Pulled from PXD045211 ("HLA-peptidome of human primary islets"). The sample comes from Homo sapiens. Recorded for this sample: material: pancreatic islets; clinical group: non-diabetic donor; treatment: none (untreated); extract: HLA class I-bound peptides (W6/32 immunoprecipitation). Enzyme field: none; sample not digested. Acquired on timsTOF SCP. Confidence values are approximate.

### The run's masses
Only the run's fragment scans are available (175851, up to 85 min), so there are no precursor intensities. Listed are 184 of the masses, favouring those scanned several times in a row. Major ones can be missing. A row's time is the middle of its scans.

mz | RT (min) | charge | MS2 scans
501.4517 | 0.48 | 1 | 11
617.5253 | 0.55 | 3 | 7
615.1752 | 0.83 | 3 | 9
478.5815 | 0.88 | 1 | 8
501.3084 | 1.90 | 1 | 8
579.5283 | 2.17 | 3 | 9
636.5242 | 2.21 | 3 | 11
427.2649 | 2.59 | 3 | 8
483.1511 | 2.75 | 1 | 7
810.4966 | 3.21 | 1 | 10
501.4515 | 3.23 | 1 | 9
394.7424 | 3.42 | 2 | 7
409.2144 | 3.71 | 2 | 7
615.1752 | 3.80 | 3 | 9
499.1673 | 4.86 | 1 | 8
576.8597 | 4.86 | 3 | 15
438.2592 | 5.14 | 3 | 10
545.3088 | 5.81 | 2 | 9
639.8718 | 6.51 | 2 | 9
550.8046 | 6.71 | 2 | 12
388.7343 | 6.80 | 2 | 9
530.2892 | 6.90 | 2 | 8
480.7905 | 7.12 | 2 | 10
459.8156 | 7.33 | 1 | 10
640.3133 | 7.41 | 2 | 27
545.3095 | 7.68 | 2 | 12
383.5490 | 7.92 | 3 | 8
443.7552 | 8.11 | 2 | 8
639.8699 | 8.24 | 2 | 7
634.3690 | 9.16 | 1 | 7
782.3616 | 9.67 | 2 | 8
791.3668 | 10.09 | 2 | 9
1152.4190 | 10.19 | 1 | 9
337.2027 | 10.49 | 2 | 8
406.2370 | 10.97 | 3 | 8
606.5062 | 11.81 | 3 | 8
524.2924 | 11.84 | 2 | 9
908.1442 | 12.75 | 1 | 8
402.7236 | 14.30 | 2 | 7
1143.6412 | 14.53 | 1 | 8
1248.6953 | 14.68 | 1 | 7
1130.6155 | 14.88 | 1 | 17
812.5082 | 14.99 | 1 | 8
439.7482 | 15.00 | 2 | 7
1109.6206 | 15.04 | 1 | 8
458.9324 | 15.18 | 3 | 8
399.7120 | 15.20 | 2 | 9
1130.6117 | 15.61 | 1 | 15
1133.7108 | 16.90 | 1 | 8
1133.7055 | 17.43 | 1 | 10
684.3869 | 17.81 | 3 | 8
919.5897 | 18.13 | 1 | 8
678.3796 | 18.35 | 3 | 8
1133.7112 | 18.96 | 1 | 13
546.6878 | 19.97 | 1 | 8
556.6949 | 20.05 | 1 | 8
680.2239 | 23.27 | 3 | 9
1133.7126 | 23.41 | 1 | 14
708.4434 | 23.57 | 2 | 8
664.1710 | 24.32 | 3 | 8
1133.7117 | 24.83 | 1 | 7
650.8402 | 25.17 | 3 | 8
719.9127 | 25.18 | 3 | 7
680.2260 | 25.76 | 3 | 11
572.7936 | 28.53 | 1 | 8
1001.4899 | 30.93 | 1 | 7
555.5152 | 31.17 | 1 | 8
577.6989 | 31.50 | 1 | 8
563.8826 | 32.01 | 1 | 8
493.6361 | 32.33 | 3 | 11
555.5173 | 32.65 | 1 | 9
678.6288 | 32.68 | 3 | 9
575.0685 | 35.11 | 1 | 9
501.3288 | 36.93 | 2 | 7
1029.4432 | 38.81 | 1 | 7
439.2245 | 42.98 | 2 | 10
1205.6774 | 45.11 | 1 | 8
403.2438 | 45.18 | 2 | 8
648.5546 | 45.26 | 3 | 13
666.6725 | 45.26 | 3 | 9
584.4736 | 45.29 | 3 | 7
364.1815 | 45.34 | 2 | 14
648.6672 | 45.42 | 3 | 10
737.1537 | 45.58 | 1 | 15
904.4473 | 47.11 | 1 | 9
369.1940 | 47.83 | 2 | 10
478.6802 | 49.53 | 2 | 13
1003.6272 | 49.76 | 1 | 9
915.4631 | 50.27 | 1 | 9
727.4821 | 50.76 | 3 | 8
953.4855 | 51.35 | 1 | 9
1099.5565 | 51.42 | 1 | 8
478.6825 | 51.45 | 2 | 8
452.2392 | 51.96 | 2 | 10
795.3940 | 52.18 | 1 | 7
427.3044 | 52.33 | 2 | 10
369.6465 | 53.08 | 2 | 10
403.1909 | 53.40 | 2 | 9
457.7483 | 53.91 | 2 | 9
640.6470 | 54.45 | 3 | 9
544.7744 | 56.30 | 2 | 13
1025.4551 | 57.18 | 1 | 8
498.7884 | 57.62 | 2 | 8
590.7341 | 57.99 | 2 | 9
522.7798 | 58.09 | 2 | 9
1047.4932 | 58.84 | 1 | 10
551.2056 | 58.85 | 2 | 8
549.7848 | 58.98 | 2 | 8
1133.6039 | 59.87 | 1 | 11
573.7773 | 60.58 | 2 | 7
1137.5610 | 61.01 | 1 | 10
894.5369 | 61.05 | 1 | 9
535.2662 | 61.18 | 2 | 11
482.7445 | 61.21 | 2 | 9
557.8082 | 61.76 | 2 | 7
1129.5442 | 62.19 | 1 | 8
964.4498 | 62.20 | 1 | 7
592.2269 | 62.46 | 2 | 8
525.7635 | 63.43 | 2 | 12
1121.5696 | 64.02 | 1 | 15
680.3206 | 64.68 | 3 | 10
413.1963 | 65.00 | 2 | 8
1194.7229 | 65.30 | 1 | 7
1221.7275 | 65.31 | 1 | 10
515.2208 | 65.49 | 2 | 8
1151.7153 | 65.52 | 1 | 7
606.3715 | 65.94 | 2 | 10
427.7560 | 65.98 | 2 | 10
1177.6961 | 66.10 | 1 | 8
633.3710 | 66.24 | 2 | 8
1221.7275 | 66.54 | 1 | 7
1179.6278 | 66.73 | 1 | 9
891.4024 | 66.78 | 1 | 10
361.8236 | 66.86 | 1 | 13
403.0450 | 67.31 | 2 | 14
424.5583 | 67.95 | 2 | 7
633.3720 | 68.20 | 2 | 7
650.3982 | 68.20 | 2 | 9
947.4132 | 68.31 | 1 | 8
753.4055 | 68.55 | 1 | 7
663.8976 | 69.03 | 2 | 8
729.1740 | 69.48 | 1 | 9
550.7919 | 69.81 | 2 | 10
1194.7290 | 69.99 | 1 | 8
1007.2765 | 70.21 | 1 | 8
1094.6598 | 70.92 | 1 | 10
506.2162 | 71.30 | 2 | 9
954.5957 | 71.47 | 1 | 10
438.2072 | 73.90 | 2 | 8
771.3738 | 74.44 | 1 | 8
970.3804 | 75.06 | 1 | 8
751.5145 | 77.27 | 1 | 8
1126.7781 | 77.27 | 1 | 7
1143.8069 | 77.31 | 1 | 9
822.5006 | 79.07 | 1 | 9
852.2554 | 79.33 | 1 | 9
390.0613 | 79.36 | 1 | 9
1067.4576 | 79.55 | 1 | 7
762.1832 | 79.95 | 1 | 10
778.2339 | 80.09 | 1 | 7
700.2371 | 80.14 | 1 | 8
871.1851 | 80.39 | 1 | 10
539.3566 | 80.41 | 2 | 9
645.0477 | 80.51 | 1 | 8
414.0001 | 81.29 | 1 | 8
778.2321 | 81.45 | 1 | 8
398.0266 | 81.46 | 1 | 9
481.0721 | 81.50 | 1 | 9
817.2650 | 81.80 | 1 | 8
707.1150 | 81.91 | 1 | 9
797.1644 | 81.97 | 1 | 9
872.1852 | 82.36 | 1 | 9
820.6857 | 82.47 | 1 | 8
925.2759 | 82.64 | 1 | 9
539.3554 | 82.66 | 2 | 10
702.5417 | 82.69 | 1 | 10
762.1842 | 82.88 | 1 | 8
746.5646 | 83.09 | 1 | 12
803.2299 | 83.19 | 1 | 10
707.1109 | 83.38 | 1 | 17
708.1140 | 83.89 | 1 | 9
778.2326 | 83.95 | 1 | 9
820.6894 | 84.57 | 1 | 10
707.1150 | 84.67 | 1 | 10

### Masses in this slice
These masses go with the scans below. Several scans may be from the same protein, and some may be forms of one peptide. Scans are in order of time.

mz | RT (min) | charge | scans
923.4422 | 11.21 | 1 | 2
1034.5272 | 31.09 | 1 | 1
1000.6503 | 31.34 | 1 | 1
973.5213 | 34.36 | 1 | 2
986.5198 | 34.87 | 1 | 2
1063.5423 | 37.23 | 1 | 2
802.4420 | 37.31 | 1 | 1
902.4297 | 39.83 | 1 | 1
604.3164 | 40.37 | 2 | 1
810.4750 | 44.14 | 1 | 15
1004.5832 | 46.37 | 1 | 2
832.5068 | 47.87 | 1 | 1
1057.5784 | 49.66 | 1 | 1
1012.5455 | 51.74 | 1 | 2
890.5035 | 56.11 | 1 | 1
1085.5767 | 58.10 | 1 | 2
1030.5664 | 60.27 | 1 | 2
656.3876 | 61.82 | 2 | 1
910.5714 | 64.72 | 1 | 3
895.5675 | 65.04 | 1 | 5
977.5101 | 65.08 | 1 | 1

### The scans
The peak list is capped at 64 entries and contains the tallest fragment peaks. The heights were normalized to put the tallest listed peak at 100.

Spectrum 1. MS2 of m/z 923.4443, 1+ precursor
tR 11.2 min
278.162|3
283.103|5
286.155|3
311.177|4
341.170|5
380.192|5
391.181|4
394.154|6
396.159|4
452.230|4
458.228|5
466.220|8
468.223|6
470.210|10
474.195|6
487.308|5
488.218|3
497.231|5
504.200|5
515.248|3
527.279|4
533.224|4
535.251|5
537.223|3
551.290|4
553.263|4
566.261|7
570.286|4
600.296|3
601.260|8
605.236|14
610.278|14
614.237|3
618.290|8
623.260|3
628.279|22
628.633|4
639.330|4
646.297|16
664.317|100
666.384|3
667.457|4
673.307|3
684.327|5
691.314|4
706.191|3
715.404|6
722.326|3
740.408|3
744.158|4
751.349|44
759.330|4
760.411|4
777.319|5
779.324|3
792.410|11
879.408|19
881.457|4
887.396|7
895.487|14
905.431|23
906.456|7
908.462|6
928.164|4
Ranking: {"TASPTGMMK": "99%"}
Source protein: Protein transport protein Sec24D (SEC24D, O94855)
Assigned peaks: 664.32 is y6; 751.35 is y7; 905.43 is parent-H2O; 628.28 is b7-H2O; 646.30 is b7; 618.29 is a7; 466.22 is y4; 458.23 is b5; 497.23 is b6-H2O; 777.32 is b8; 759.33 is b8-H2O; 391.18 is y3-H2O; 278.16 is y2; 515.25 is b6

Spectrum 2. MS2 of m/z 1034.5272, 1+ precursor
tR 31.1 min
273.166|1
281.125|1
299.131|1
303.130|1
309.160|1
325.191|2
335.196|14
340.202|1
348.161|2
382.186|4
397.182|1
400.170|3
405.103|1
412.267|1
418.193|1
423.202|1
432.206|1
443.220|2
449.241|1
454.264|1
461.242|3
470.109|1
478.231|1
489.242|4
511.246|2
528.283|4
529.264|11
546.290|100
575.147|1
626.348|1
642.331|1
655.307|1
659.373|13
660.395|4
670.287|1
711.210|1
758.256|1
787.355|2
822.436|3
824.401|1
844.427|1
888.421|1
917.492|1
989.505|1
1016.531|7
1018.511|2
Ranking: {"(-17.03)-QTYLPNSTK": "99%"}
Source protein: Protein HID1 (HID1, Q8IV36)
Assigned peaks: 546.29 is y5; 335.20 is y3; 659.37 is y6; 529.26 is y5-NH3; 1016.53 is parent-H2O; 489.24 is b4; 528.28 is y5-H2O; 461.24 is a4; 822.44 is y7; 348.16 is a3; 325.19 is int LPN; 787.36 is b7; 888.42 is b8; 303.13 is int NST; 449.24 is y4; 642.33 is y6-NH3; 432.21 is y4-NH3

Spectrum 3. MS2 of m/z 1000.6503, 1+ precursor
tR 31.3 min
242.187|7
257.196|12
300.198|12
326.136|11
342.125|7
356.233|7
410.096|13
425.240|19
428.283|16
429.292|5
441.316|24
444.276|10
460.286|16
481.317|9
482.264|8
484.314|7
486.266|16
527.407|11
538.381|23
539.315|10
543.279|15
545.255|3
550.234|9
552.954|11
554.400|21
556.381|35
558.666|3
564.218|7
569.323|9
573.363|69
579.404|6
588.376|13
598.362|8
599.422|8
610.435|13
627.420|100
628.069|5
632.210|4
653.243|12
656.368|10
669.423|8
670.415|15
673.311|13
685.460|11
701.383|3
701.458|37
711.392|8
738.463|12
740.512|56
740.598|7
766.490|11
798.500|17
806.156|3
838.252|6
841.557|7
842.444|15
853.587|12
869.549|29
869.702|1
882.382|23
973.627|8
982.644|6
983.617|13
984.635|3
Ranking: {"SVLKKALEI": "99%"}
Source protein: Cyclin-D1-binding protein 1 (CCNDBP1, O95273)
Assigned peaks: 627.42 is b6; 573.36 is y5; 740.51 is b7; 701.46 is y6; 556.38 is b5; 869.55 is b8; 441.32 is int LKKA; 538.38 is b5-H2O; 428.28 is b4; 983.62 is parent-NH3; 257.20 is int KK; 300.20 is b3; 599.42 is a6; 242.19 is int LK; 841.56 is a8; 982.64 is parent-H2O; 429.29 is b4 13C; 984.64 is parent-NH3 13C

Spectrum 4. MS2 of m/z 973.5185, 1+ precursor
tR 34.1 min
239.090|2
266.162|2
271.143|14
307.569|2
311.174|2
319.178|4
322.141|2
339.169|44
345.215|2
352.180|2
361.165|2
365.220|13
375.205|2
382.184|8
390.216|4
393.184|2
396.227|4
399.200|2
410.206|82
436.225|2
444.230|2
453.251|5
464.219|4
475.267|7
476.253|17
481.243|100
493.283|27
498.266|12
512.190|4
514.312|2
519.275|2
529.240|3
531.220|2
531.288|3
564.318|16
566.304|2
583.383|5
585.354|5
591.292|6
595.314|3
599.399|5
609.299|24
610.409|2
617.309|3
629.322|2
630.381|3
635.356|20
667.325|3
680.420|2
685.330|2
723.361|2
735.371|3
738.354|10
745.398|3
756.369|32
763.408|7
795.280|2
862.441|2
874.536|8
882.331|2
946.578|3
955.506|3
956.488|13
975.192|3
Ranking: {"(-17.03)-QVQAAQFAK": "99%"}
Source protein: Biogenesis of lysosome-related organelles complex 1 subunit 1 (BLOC1S1, P78537)
Assigned peaks: 481.24 is b5; 410.21 is b4; 339.17 is b3; 756.37 is b7; 493.28 is y4; 609.30 is b6; 635.36 is y6; 476.25 is y4-NH3; 564.32 is y5; 271.14 is int QAA; 365.22 is y3; 956.49 is parent-NH3; 738.35 is b7-H2O; 475.27 is y4-H2O; 763.41 is y7; 591.29 is b6-H2O; 453.25 is a5; 464.22 is b5-NH3; 955.51 is parent-H2O; 393.18 is b4-NH3; 399.20 is int QAAQ; 311.17 is a3

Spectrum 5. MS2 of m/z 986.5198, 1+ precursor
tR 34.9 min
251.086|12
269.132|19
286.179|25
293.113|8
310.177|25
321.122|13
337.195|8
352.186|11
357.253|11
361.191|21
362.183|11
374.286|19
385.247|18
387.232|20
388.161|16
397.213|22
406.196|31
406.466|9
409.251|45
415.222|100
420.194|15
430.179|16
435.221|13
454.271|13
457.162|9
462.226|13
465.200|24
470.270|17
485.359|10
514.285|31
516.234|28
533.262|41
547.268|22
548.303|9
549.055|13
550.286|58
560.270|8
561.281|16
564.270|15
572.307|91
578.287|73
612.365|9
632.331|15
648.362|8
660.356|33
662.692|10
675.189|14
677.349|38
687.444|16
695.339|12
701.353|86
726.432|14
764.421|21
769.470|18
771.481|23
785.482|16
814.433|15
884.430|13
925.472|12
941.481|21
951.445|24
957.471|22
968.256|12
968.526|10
Ranking: {"TALEYVYK": "99%"}
Source protein: Biogenesis of lysosome-related organelles complex 1 subunit 1 (BLOC1S1, P78537)
Assigned peaks: 415.22 is b4; 572.31 is y4; 701.35 is y5; 578.29 is b5; 550.29 is a5; 409.25 is y3; 677.35 is b6; 406.20 is int LEY; 286.18 is b3; 310.18 is y2; 397.21 is b4-H2O; 814.43 is y6; 968.53 is parent-H2O; 560.27 is b5-H2O

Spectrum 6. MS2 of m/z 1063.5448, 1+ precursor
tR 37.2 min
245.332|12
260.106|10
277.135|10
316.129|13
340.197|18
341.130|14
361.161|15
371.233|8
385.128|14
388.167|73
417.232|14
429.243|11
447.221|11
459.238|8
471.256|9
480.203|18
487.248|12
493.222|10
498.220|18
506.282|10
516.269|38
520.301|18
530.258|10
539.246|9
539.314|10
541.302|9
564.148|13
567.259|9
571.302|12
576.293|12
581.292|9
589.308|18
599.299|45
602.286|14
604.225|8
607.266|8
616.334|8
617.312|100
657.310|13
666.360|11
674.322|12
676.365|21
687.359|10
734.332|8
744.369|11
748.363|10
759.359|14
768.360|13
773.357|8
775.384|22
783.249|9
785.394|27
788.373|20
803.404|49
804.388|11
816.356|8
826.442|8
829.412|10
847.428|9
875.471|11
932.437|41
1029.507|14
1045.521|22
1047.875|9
Ranking: {"GMAQKTWEL": "99%"}
Source protein: COP9 signalosome complex subunit 5 (COPS5, Q92905)
Assigned peaks: 617.31 is b6; 388.17 is b4; 803.40 is b7; 599.30 is b6-H2O; 932.44 is b8; 516.27 is b5; 785.39 is b7-H2O; 1045.52 is parent-H2O; 676.37 is y5; 589.31 is a6; 316.13 is int WE; 447.22 is y3; 875.47 is y7; 429.24 is int AQKT; 260.11 is b3; 530.26 is y4-H2O; 459.24 is int MAQK

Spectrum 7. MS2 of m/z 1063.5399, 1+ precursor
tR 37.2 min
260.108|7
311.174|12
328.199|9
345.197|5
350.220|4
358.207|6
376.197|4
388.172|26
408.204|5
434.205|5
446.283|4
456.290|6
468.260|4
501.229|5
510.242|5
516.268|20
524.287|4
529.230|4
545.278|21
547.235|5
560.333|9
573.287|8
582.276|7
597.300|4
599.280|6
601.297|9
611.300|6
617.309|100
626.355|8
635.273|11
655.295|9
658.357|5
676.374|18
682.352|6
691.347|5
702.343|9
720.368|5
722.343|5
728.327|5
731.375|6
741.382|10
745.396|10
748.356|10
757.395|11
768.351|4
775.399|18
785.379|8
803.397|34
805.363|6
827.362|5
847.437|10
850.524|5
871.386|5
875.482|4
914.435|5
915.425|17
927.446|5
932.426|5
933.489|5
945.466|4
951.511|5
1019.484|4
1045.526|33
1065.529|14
Same precursor as scan 6 and at about the same time. Recurring here: scan 6's b3, b4, b5, b6, b7, b8, y5 and y7.
Ranking: {"GMAQKTWEL": "99%"}
Source protein: COP9 signalosome complex subunit 5 (COPS5, Q92905)
Assigned peaks: 617.31 is b6; 803.40 is b7; 1045.53 is parent-H2O; 388.17 is b4; 545.28 is int KTWE; 516.27 is b5; 676.37 is y5; 775.40 is a7; 915.43 is b8-NH3; 328.20 is int AQK; 785.38 is b7-H2O; 260.11 is b3; 358.21 is int QKT; 914.44 is b8-H2O; 658.36 is y5-H2O; 932.43 is b8; 875.48 is y7

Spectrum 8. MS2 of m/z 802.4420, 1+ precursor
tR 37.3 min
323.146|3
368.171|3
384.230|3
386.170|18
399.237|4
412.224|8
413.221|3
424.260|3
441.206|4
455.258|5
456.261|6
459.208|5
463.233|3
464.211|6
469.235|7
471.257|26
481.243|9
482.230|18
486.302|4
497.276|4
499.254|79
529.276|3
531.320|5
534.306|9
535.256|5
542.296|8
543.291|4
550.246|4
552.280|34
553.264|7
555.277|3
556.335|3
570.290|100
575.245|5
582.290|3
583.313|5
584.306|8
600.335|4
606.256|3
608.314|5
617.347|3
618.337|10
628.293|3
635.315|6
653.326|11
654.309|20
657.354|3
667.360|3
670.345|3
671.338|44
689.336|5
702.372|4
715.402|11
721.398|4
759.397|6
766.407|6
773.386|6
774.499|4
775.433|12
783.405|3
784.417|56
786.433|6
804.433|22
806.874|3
Ranking: {"SPSNLATL": "98%"}
Source protein: Protein HID1 (HID1, Q8IV36)
Assigned peaks: 570.29 is b6; 499.25 is b5; 784.42 is parent-H2O; 671.34 is b7; 552.28 is b6-H2O; 471.26 is a5; 654.31 is b7-NH3; 482.23 is b5-NH3; 386.17 is b4; 715.40 is y7; 653.33 is b7-H2O; 481.24 is b5-H2O; 542.30 is a6; 584.31 is int PSNLAT; 412.22 is int PSNL; 553.26 is b6-NH3; 531.32 is y5; 600.34 is y6-H2O; 543.29 is a6 13C; 413.22 is int PSNL 13C

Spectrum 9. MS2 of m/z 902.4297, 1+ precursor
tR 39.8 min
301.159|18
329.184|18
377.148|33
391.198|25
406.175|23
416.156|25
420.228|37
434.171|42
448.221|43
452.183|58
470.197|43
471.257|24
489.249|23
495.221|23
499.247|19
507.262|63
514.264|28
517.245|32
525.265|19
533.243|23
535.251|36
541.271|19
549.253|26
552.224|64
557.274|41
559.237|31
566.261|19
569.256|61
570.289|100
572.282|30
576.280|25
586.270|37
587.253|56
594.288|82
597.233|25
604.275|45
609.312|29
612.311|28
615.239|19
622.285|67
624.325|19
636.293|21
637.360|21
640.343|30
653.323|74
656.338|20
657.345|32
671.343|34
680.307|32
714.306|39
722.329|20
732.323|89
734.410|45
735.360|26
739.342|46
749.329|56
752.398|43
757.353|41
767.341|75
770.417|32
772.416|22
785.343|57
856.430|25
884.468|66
Ranking: {"GLYGGSSYV": "99%"}
Source protein: Protein transport protein Sec24D (SEC24D, O94855)
Assigned peaks: 732.32 is y7; 594.29 is a7; 767.34 is b8-H2O; 622.29 is b7; 507.26 is a6; 569.26 is y6; 785.34 is b8; 604.28 is b7-H2O; 448.22 is b5; 757.35 is a8; 714.31 is y7-H2O; 420.23 is a5; 535.25 is b6; 517.25 is b6-H2O; 391.20 is b4

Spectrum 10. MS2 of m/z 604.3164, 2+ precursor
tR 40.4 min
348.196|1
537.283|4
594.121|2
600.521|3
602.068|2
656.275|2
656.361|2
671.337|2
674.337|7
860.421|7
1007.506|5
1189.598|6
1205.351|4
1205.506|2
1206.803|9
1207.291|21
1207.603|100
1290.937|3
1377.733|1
Ranking: {"SLFWHTFNR": "90%"}
Source protein: Spermatogenesis-associated protein 13 (SPATA13, Q96N96)
Assigned peaks: 1207.60 is parent; 674.34 is y5; 860.42 is y6; 1007.51 is y7; 537.28 is y4; 671.34 is b5; 348.20 is b3

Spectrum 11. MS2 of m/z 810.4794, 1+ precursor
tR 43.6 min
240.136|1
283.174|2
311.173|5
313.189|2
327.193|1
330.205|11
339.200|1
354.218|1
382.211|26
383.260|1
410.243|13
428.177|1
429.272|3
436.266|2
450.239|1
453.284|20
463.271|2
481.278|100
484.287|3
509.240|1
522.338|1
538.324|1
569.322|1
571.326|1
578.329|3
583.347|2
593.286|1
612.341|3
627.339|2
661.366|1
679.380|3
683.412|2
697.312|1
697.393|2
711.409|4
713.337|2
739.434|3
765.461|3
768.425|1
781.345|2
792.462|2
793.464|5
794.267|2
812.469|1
Ranking: {"APAAAVPTL": "99%"}
Source protein: Cyclin-D1-binding protein 1 (CCNDBP1, O95273)
Assigned peaks: 481.28 is b6; 382.21 is b5; 453.28 is a6; 410.24 is int PAAAV; 330.21 is y3; 793.46 is parent-NH3; 311.17 is b4; 578.33 is b7; 679.38 is b8; 739.43 is y8; 429.27 is y4; 463.27 is b6-H2O; 283.17 is a4; 792.46 is parent-H2O; 313.19 is int AAAV; 339.20 is int AAVP; 354.22 is a5; 661.37 is b8-H2O; 240.14 is b3

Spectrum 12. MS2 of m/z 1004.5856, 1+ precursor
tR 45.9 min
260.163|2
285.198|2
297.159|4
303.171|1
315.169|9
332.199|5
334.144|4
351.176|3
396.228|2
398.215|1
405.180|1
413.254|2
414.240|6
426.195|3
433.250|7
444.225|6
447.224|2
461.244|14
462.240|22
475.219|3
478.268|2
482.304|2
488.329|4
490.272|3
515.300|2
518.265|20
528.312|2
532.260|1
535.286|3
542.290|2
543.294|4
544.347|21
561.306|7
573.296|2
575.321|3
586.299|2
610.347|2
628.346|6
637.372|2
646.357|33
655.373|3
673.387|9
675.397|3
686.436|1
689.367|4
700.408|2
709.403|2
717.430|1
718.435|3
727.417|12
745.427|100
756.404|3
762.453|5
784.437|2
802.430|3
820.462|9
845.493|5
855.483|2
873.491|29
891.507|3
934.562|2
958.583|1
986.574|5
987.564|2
Ranking: {"ALFEGKVQL": "99%"}
Source protein: WD repeat-containing protein 19 (WDR19, Q8NEZ3)
Assigned peaks: 745.43 is b7; 646.36 is b6; 873.49 is b8; 462.24 is int FEGK; 544.35 is y5; 518.27 is b5; 461.24 is b4; 727.42 is b7-H2O; 820.46 is y7; 315.17 is int EGK; 673.39 is y6; 433.25 is a4; 628.35 is b6-H2O; 414.24 is int EGKV; 986.57 is parent-H2O; 332.20 is b3; 845.49 is a8; 297.16 is int EGK-H2O; 334.14 is int FEG; 655.37 is y6-H2O; 490.27 is a5; 447.22 is int LFEG; 413.25 is int GKVQ; 855.48 is b8-H2O; 987.56 is parent-NH3; 260.16 is y2; 285.20 is int GKV; 717.43 is a7

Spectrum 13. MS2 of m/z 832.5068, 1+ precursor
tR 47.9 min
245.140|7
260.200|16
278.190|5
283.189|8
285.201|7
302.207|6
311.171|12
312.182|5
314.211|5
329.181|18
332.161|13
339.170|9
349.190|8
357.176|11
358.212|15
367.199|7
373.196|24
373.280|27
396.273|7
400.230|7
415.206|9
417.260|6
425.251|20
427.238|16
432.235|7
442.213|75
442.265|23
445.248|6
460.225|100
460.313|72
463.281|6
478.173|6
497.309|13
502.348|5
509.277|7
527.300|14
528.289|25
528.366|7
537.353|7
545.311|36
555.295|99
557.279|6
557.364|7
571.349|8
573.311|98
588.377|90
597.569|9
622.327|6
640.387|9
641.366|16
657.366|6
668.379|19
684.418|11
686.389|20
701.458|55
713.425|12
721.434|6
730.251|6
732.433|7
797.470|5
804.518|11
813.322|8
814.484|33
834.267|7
Ranking: {"MLQSLLK": "90%"}
Assigned peaks: 460.23 is b4; 555.30 is b5-H2O; 573.31 is b5; 588.38 is y5; 442.21 is b4-H2O; 460.31 is y4; 701.46 is y6; 545.31 is a5; 814.48 is parent-H2O; 373.28 is y3; 373.20 is b3; 442.27 is int LQSL; 686.39 is b6; 668.38 is b6-H2O; 329.18 is int LQS; 260.20 is y2; 311.17 is int LQS-H2O; 684.42 is y6-NH3; 571.35 is y5-NH3; 432.24 is a4; 245.14 is b2; 314.21 is int SLL

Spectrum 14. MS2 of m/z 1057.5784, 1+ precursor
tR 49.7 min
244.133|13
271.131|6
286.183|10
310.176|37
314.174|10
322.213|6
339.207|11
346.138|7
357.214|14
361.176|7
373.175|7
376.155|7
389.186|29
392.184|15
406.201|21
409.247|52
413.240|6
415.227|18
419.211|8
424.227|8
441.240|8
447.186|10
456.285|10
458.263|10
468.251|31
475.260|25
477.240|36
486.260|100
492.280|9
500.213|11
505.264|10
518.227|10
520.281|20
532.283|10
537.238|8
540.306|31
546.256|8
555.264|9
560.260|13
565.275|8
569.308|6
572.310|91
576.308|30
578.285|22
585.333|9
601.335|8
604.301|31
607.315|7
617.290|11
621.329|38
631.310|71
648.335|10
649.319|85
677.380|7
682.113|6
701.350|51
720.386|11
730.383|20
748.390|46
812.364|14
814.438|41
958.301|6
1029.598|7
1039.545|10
Relative to scan 5, this peptide measures about 71.06 Da heavier. Shared peaks include that scan's y2, y3, y4, y5 and y6. Shifted by that mass: scan 5's b6 to 748.39 (b7 here).
Ranking: {"ATALEYVYK": "99%"}
Source protein: Biogenesis of lysosome-related organelles complex 1 subunit 1 (BLOC1S1, P78537)
Assigned peaks: 486.26 is b5; 572.31 is y4; 649.32 is b6; 631.31 is b6-H2O; 409.25 is y3; 701.35 is y5; 748.39 is b7; 814.44 is y6; 621.33 is a6; 310.18 is y2; 477.24 is int ALEY; 468.25 is b5-H2O; 406.20 is int LEY; 730.38 is b7-H2O; 415.23 is int TALE; 392.18 is int EYV; 357.21 is b4; 244.13 is b3; 339.21 is b4-H2O; 720.39 is a7; 458.26 is a5; 505.26 is int LEYV; 1039.55 is parent-H2O; 314.17 is int ALE

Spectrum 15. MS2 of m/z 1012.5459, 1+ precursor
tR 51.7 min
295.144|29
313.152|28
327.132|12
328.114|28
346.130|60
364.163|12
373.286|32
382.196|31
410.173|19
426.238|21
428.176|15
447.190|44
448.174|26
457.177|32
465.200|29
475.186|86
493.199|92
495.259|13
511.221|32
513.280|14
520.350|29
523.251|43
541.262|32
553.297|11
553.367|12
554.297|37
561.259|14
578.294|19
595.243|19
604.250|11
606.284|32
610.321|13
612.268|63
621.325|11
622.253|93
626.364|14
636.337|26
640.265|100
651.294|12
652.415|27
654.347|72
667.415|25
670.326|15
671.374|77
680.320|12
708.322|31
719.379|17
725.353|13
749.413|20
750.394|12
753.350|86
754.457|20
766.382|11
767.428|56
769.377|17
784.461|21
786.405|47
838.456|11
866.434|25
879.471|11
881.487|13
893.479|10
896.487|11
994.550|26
Ranking: {"EESFFILK": "99%"}
Source protein: Coatomer subunit beta' (COPB2, P35606)
Assigned peaks: 640.27 is b5; 622.25 is b5-H2O; 493.20 is b4; 753.35 is b6; 475.19 is b4-H2O; 612.27 is a5; 346.13 is b3; 373.29 is y3; 511.22 is int ESFF; 465.20 is a4; 520.35 is y4; 994.55 is parent-H2O; 667.42 is y5; 866.43 is b7; 754.46 is y6; 725.35 is a6; 495.26 is int SFFI
Probably co-isolated: LIDPNTLQV, 1+, precursor 1012.57. Ions: 553.30 is b5; 654.35 is b6; 671.37 is y6; 767.43 is b7; 786.41 is y7

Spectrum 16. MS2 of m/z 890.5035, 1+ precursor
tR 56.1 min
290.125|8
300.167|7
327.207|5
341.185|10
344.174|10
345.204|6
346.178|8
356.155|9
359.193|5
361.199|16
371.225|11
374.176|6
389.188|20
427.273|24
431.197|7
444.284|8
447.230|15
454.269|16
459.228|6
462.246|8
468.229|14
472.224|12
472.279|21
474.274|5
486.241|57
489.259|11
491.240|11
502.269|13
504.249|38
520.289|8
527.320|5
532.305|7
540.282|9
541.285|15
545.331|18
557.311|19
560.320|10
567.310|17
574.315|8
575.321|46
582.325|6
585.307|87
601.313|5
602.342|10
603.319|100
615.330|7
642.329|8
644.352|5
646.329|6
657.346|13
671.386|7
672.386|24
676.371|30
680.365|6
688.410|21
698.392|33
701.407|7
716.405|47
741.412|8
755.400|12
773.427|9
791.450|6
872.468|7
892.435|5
Ranking: {"TIMTGVIGV": "99%"}
Source protein: Protein spinster homolog 3 (SPNS3, Q6ZMD2)
Assigned peaks: 603.32 is b6; 585.31 is b6-H2O; 486.24 is b5-H2O; 716.41 is b7; 575.32 is a6; 504.25 is b5; 698.39 is b7-H2O; 676.37 is y7; 688.41 is a7; 389.19 is int MTGV; 545.33 is y6; 447.23 is b4; 371.23 is int TGVI; 773.43 is b8; 346.18 is b3; 444.28 is y5; 327.21 is int GVIG; 527.32 is y6-H2O

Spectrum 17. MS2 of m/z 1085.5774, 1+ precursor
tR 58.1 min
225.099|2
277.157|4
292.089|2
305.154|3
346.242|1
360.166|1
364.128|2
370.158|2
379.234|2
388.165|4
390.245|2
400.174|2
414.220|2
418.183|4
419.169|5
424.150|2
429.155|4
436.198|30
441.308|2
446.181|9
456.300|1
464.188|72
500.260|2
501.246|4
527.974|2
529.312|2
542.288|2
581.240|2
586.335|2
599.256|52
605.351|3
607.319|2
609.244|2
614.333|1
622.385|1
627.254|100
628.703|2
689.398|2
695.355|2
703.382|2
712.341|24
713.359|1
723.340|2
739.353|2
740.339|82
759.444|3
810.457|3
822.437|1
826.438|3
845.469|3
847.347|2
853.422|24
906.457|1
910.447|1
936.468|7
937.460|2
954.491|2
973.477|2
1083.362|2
Ranking: {"(-17.03)-QQSHYILTL": "99%"}
Source protein: Ral GTPase-activating protein subunit alpha-2 (RALGAPA2, Q2PPJ7)
Assigned peaks: 627.25 is b5; 740.34 is b6; 464.19 is b4; 599.26 is a5; 436.20 is a4; 853.42 is b7; 712.34 is a6; 446.18 is b4-H2O; 936.47 is b8-H2O; 388.17 is int SHY; 277.16 is int YI; 501.25 is int SHYI; 759.44 is y6; 225.10 is int SH; 390.25 is int YIL; 370.16 is int SHY-H2O; 441.31 is y4-H2O; 609.24 is b5-H2O; 414.22 is int HYI; 937.46 is b8-H2O 13C; 622.39 is y5

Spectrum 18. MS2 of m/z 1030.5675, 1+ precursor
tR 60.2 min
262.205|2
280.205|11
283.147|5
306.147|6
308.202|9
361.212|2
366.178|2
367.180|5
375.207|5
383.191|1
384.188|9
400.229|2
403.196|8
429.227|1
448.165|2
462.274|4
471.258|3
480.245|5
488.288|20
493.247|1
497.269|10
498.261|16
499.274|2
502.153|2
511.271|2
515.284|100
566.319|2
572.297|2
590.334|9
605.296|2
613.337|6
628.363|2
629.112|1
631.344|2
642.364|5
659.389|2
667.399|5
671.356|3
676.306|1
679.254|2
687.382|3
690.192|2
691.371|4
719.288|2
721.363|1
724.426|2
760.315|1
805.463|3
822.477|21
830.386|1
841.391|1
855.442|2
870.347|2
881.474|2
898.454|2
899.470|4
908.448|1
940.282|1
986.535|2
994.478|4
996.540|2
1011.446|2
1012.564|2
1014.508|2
Ranking: {"(-17.03)-QPPPLPGQTL": "99%"}
Source protein: Protein transport protein Sec24D (SEC24D, O94855)
Assigned peaks: 515.28 is y5; 822.48 is y8; 497.27 is y5-H2O; 384.19 is int PGQT; 308.20 is int PPL; 590.33 is int PPLPGQ; 403.20 is b4; 306.15 is b3; 613.34 is b6; 375.21 is a4; 899.47 is b9; 462.27 is int PPLPG; 805.46 is y8-NH3; 1012.56 is parent-H2O; 628.36 is y6; 361.21 is y3

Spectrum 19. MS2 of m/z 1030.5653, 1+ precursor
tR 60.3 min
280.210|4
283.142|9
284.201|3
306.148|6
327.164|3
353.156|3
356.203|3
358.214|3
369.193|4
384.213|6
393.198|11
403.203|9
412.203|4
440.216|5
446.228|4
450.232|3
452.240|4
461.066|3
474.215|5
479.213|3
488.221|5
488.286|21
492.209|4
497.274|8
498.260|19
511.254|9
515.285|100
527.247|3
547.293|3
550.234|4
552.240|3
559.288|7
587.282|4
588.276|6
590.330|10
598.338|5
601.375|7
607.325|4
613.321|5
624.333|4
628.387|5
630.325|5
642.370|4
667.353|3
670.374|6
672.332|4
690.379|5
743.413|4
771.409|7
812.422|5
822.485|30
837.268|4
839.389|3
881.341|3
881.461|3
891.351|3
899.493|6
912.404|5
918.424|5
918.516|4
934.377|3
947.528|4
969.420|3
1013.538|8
Same precursor as scan 18 and at about the same time. Shared peaks include scan 18's b3, b4, y5 and y8.
Ranking: {"(-17.03)-QPPPLPGQTL": "99%"}
Source protein: Protein transport protein Sec24D (SEC24D, O94855)
Assigned peaks: 515.29 is y5; 822.49 is y8; 498.26 is b5-H2O; 590.33 is int PPLPGQ; 403.20 is b4; 283.14 is int PGQ; 497.27 is y5-H2O; 1013.54 is parent-NH3; 306.15 is b3; 670.37 is b7; 899.49 is b9; 628.39 is y6; 613.32 is b6; 642.37 is a7; 881.46 is b9-H2O

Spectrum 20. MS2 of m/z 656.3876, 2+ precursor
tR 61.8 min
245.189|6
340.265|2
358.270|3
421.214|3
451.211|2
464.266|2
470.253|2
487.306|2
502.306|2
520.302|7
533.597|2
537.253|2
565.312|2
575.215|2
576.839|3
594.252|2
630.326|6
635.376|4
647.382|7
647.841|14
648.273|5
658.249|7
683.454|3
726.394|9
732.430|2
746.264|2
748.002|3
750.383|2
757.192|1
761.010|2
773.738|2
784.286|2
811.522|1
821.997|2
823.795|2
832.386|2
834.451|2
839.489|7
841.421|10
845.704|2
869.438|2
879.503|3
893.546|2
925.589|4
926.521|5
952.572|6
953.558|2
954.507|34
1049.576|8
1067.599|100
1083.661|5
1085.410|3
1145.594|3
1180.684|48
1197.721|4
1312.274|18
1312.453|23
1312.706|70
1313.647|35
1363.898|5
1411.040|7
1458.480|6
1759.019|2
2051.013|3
Ranking: {"DISASRPNILLL": "98%"}
Source protein: Arylsulfatase L (ARSL, P51690)
Assigned peaks: 1067.60 is b10; 1180.68 is b11; 954.51 is b9; 841.42 is b8; 1049.58 is b10-H2O; 647.38 is parent-H2O^2; 630.33 is b6; 245.19 is y2; 1083.66 is y10; 926.52 is a9; 925.59 is y8; 421.21 is b8^2; 358.27 is y3; 340.27 is y3-H2O

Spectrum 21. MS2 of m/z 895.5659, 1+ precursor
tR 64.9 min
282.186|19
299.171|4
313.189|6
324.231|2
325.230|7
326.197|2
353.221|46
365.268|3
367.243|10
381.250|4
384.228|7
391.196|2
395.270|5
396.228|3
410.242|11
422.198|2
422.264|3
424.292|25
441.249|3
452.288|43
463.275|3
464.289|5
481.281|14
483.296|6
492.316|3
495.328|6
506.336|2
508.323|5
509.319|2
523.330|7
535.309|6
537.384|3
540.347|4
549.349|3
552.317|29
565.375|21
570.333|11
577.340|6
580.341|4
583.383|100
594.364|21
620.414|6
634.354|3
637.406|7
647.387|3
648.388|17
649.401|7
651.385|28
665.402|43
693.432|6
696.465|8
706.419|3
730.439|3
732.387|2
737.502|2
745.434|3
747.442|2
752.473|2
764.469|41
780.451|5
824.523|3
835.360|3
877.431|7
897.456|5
Ranking: {"AQIPLAAVI": "99%"}
Source protein: Protein transport protein Sec24D (SEC24D, O94855)
Assigned peaks: 583.38 is y6; 353.22 is int PLAA; 452.29 is int QIPL; 665.40 is b7; 764.47 is b8; 594.36 is b6; 282.19 is int PLA; 410.24 is b4; 696.47 is y7; 637.41 is a7; 523.33 is b5; 495.33 is a5; 313.19 is b3; 577.34 is b6-NH3; 395.27 is int IPLA; 647.39 is b7-H2O; 824.52 is y8; 747.44 is b8-NH3; 324.23 is int IPL

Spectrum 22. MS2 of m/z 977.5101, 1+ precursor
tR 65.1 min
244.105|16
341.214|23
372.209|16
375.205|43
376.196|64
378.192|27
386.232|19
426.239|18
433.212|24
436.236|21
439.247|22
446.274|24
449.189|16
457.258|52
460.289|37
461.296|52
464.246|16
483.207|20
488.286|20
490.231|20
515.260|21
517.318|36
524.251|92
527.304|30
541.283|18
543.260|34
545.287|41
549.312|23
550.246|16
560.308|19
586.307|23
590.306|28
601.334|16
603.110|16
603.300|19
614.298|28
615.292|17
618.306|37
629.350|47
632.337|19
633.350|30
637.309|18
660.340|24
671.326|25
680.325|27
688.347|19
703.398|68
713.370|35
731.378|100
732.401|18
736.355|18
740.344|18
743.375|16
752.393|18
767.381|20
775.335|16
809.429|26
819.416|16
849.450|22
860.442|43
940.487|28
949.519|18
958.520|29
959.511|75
Ranking: {"FVAGLGWEV": "99%"}
Source protein: Ral GTPase-activating protein subunit alpha-2 (RALGAPA2, Q2PPJ7) (or a close relative)
Assigned peaks: 731.38 is b7; 959.51 is parent-H2O; 703.40 is a7; 860.44 is b8; 375.21 is b4; 460.29 is a5; 713.37 is b7-H2O; 527.30 is b6-H2O; 660.34 is y6; 433.21 is y3; 341.21 is int VAGL; 490.23 is y4; 488.29 is b5; 603.30 is y5

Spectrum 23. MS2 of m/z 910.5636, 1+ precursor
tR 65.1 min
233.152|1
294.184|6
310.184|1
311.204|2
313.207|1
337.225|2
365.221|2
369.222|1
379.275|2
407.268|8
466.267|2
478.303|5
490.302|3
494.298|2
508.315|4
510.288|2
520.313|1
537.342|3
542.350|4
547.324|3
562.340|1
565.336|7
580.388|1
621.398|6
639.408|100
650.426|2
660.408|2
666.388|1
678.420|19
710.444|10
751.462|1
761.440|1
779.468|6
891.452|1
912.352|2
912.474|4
Ranking: {"SLAPPVLTL": "99%"}
Source protein: Ubiquitin carboxyl-terminal hydrolase 16 (USP16, Q9Y5T5)
Assigned peaks: 639.41 is y6; 678.42 is b7; 710.44 is y7; 407.27 is int PPVL; 565.34 is b6; 779.47 is b8; 294.18 is int PPV; 621.40 is y6-H2O; 542.35 is y5; 508.32 is int PPVLT; 547.32 is b6-H2O; 537.34 is a6; 466.27 is b5; 650.43 is a7; 365.22 is int APPV; 660.41 is b7-H2O; 751.46 is a8; 233.15 is y2

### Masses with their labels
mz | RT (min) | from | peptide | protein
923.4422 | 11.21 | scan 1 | TASPTGMMK | SEC24D
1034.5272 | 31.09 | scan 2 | (-17.03)-QTYLPNSTK | HID1
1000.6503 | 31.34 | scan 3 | SVLKKALEI | CCNDBP1
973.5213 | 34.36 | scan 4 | (-17.03)-QVQAAQFAK | BLOC1S1
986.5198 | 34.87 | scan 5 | TALEYVYK | BLOC1S1
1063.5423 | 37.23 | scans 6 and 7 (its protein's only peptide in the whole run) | GMAQKTWEL | COPS5 (rests on one peptide)
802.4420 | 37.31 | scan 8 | SPSNLATL | HID1
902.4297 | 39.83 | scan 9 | GLYGGSSYV | SEC24D
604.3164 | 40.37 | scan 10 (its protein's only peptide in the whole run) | SLFWHTFNR | SPATA13 (rests on one peptide)
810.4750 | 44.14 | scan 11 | APAAAVPTL | CCNDBP1
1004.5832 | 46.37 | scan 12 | ALFEGKVQL | WDR19
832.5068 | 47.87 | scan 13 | MLQSLLK | -
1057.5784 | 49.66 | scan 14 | ATALEYVYK | BLOC1S1
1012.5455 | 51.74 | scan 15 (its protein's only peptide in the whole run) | EESFFILK | COPB2 (rests on one peptide)
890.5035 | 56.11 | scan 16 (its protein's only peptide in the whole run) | TIMTGVIGV | SPNS3 (rests on one peptide)
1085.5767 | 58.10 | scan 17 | (-17.03)-QQSHYILTL | RALGAPA2
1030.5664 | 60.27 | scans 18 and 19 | (-17.03)-QPPPLPGQTL | SEC24D
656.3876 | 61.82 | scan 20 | DISASRPNILLL | ARSL
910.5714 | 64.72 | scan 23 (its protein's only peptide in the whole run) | SLAPPVLTL | USP16 (rests on one peptide)
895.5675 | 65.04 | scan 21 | AQIPLAAVI | SEC24D
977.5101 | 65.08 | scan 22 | FVAGLGWEV | RALGAPA2 (or a close relative)

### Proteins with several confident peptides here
- Scans 1, 9, 18, 19 and 21: 4 peptides of Protein transport protein Sec24D (SEC24D, O94855). These scans cover residues 35-43, 207-216, 329-337 and 1009-1017 of its 1032 residues.
- Scans 2 and 8: 2 peptides of Protein HID1 (HID1, Q8IV36). These scans cover residues 62-69 and 355-363 of its 788 residues.
- Scans 3 and 11: 2 peptides of Cyclin-D1-binding protein 1 (CCNDBP1, O95273). These scans cover residues 6-14 and 313-321 of its 360 residues.
- Scans 4, 5 and 14: 3 peptides of Biogenesis of lysosome-related organelles complex 1 subunit 1 (BLOC1S1, P78537). These scans cover residues 92-100 and 137-145 of its 153 residues.
- Scans 17 and 22: 2 peptides of Ral GTPase-activating protein subunit alpha-2 (RALGAPA2, Q2PPJ7). These scans cover residues 1314-1322 and 1677-1685 of its 1873 residues. 1 of the peptides could also come from a close relative.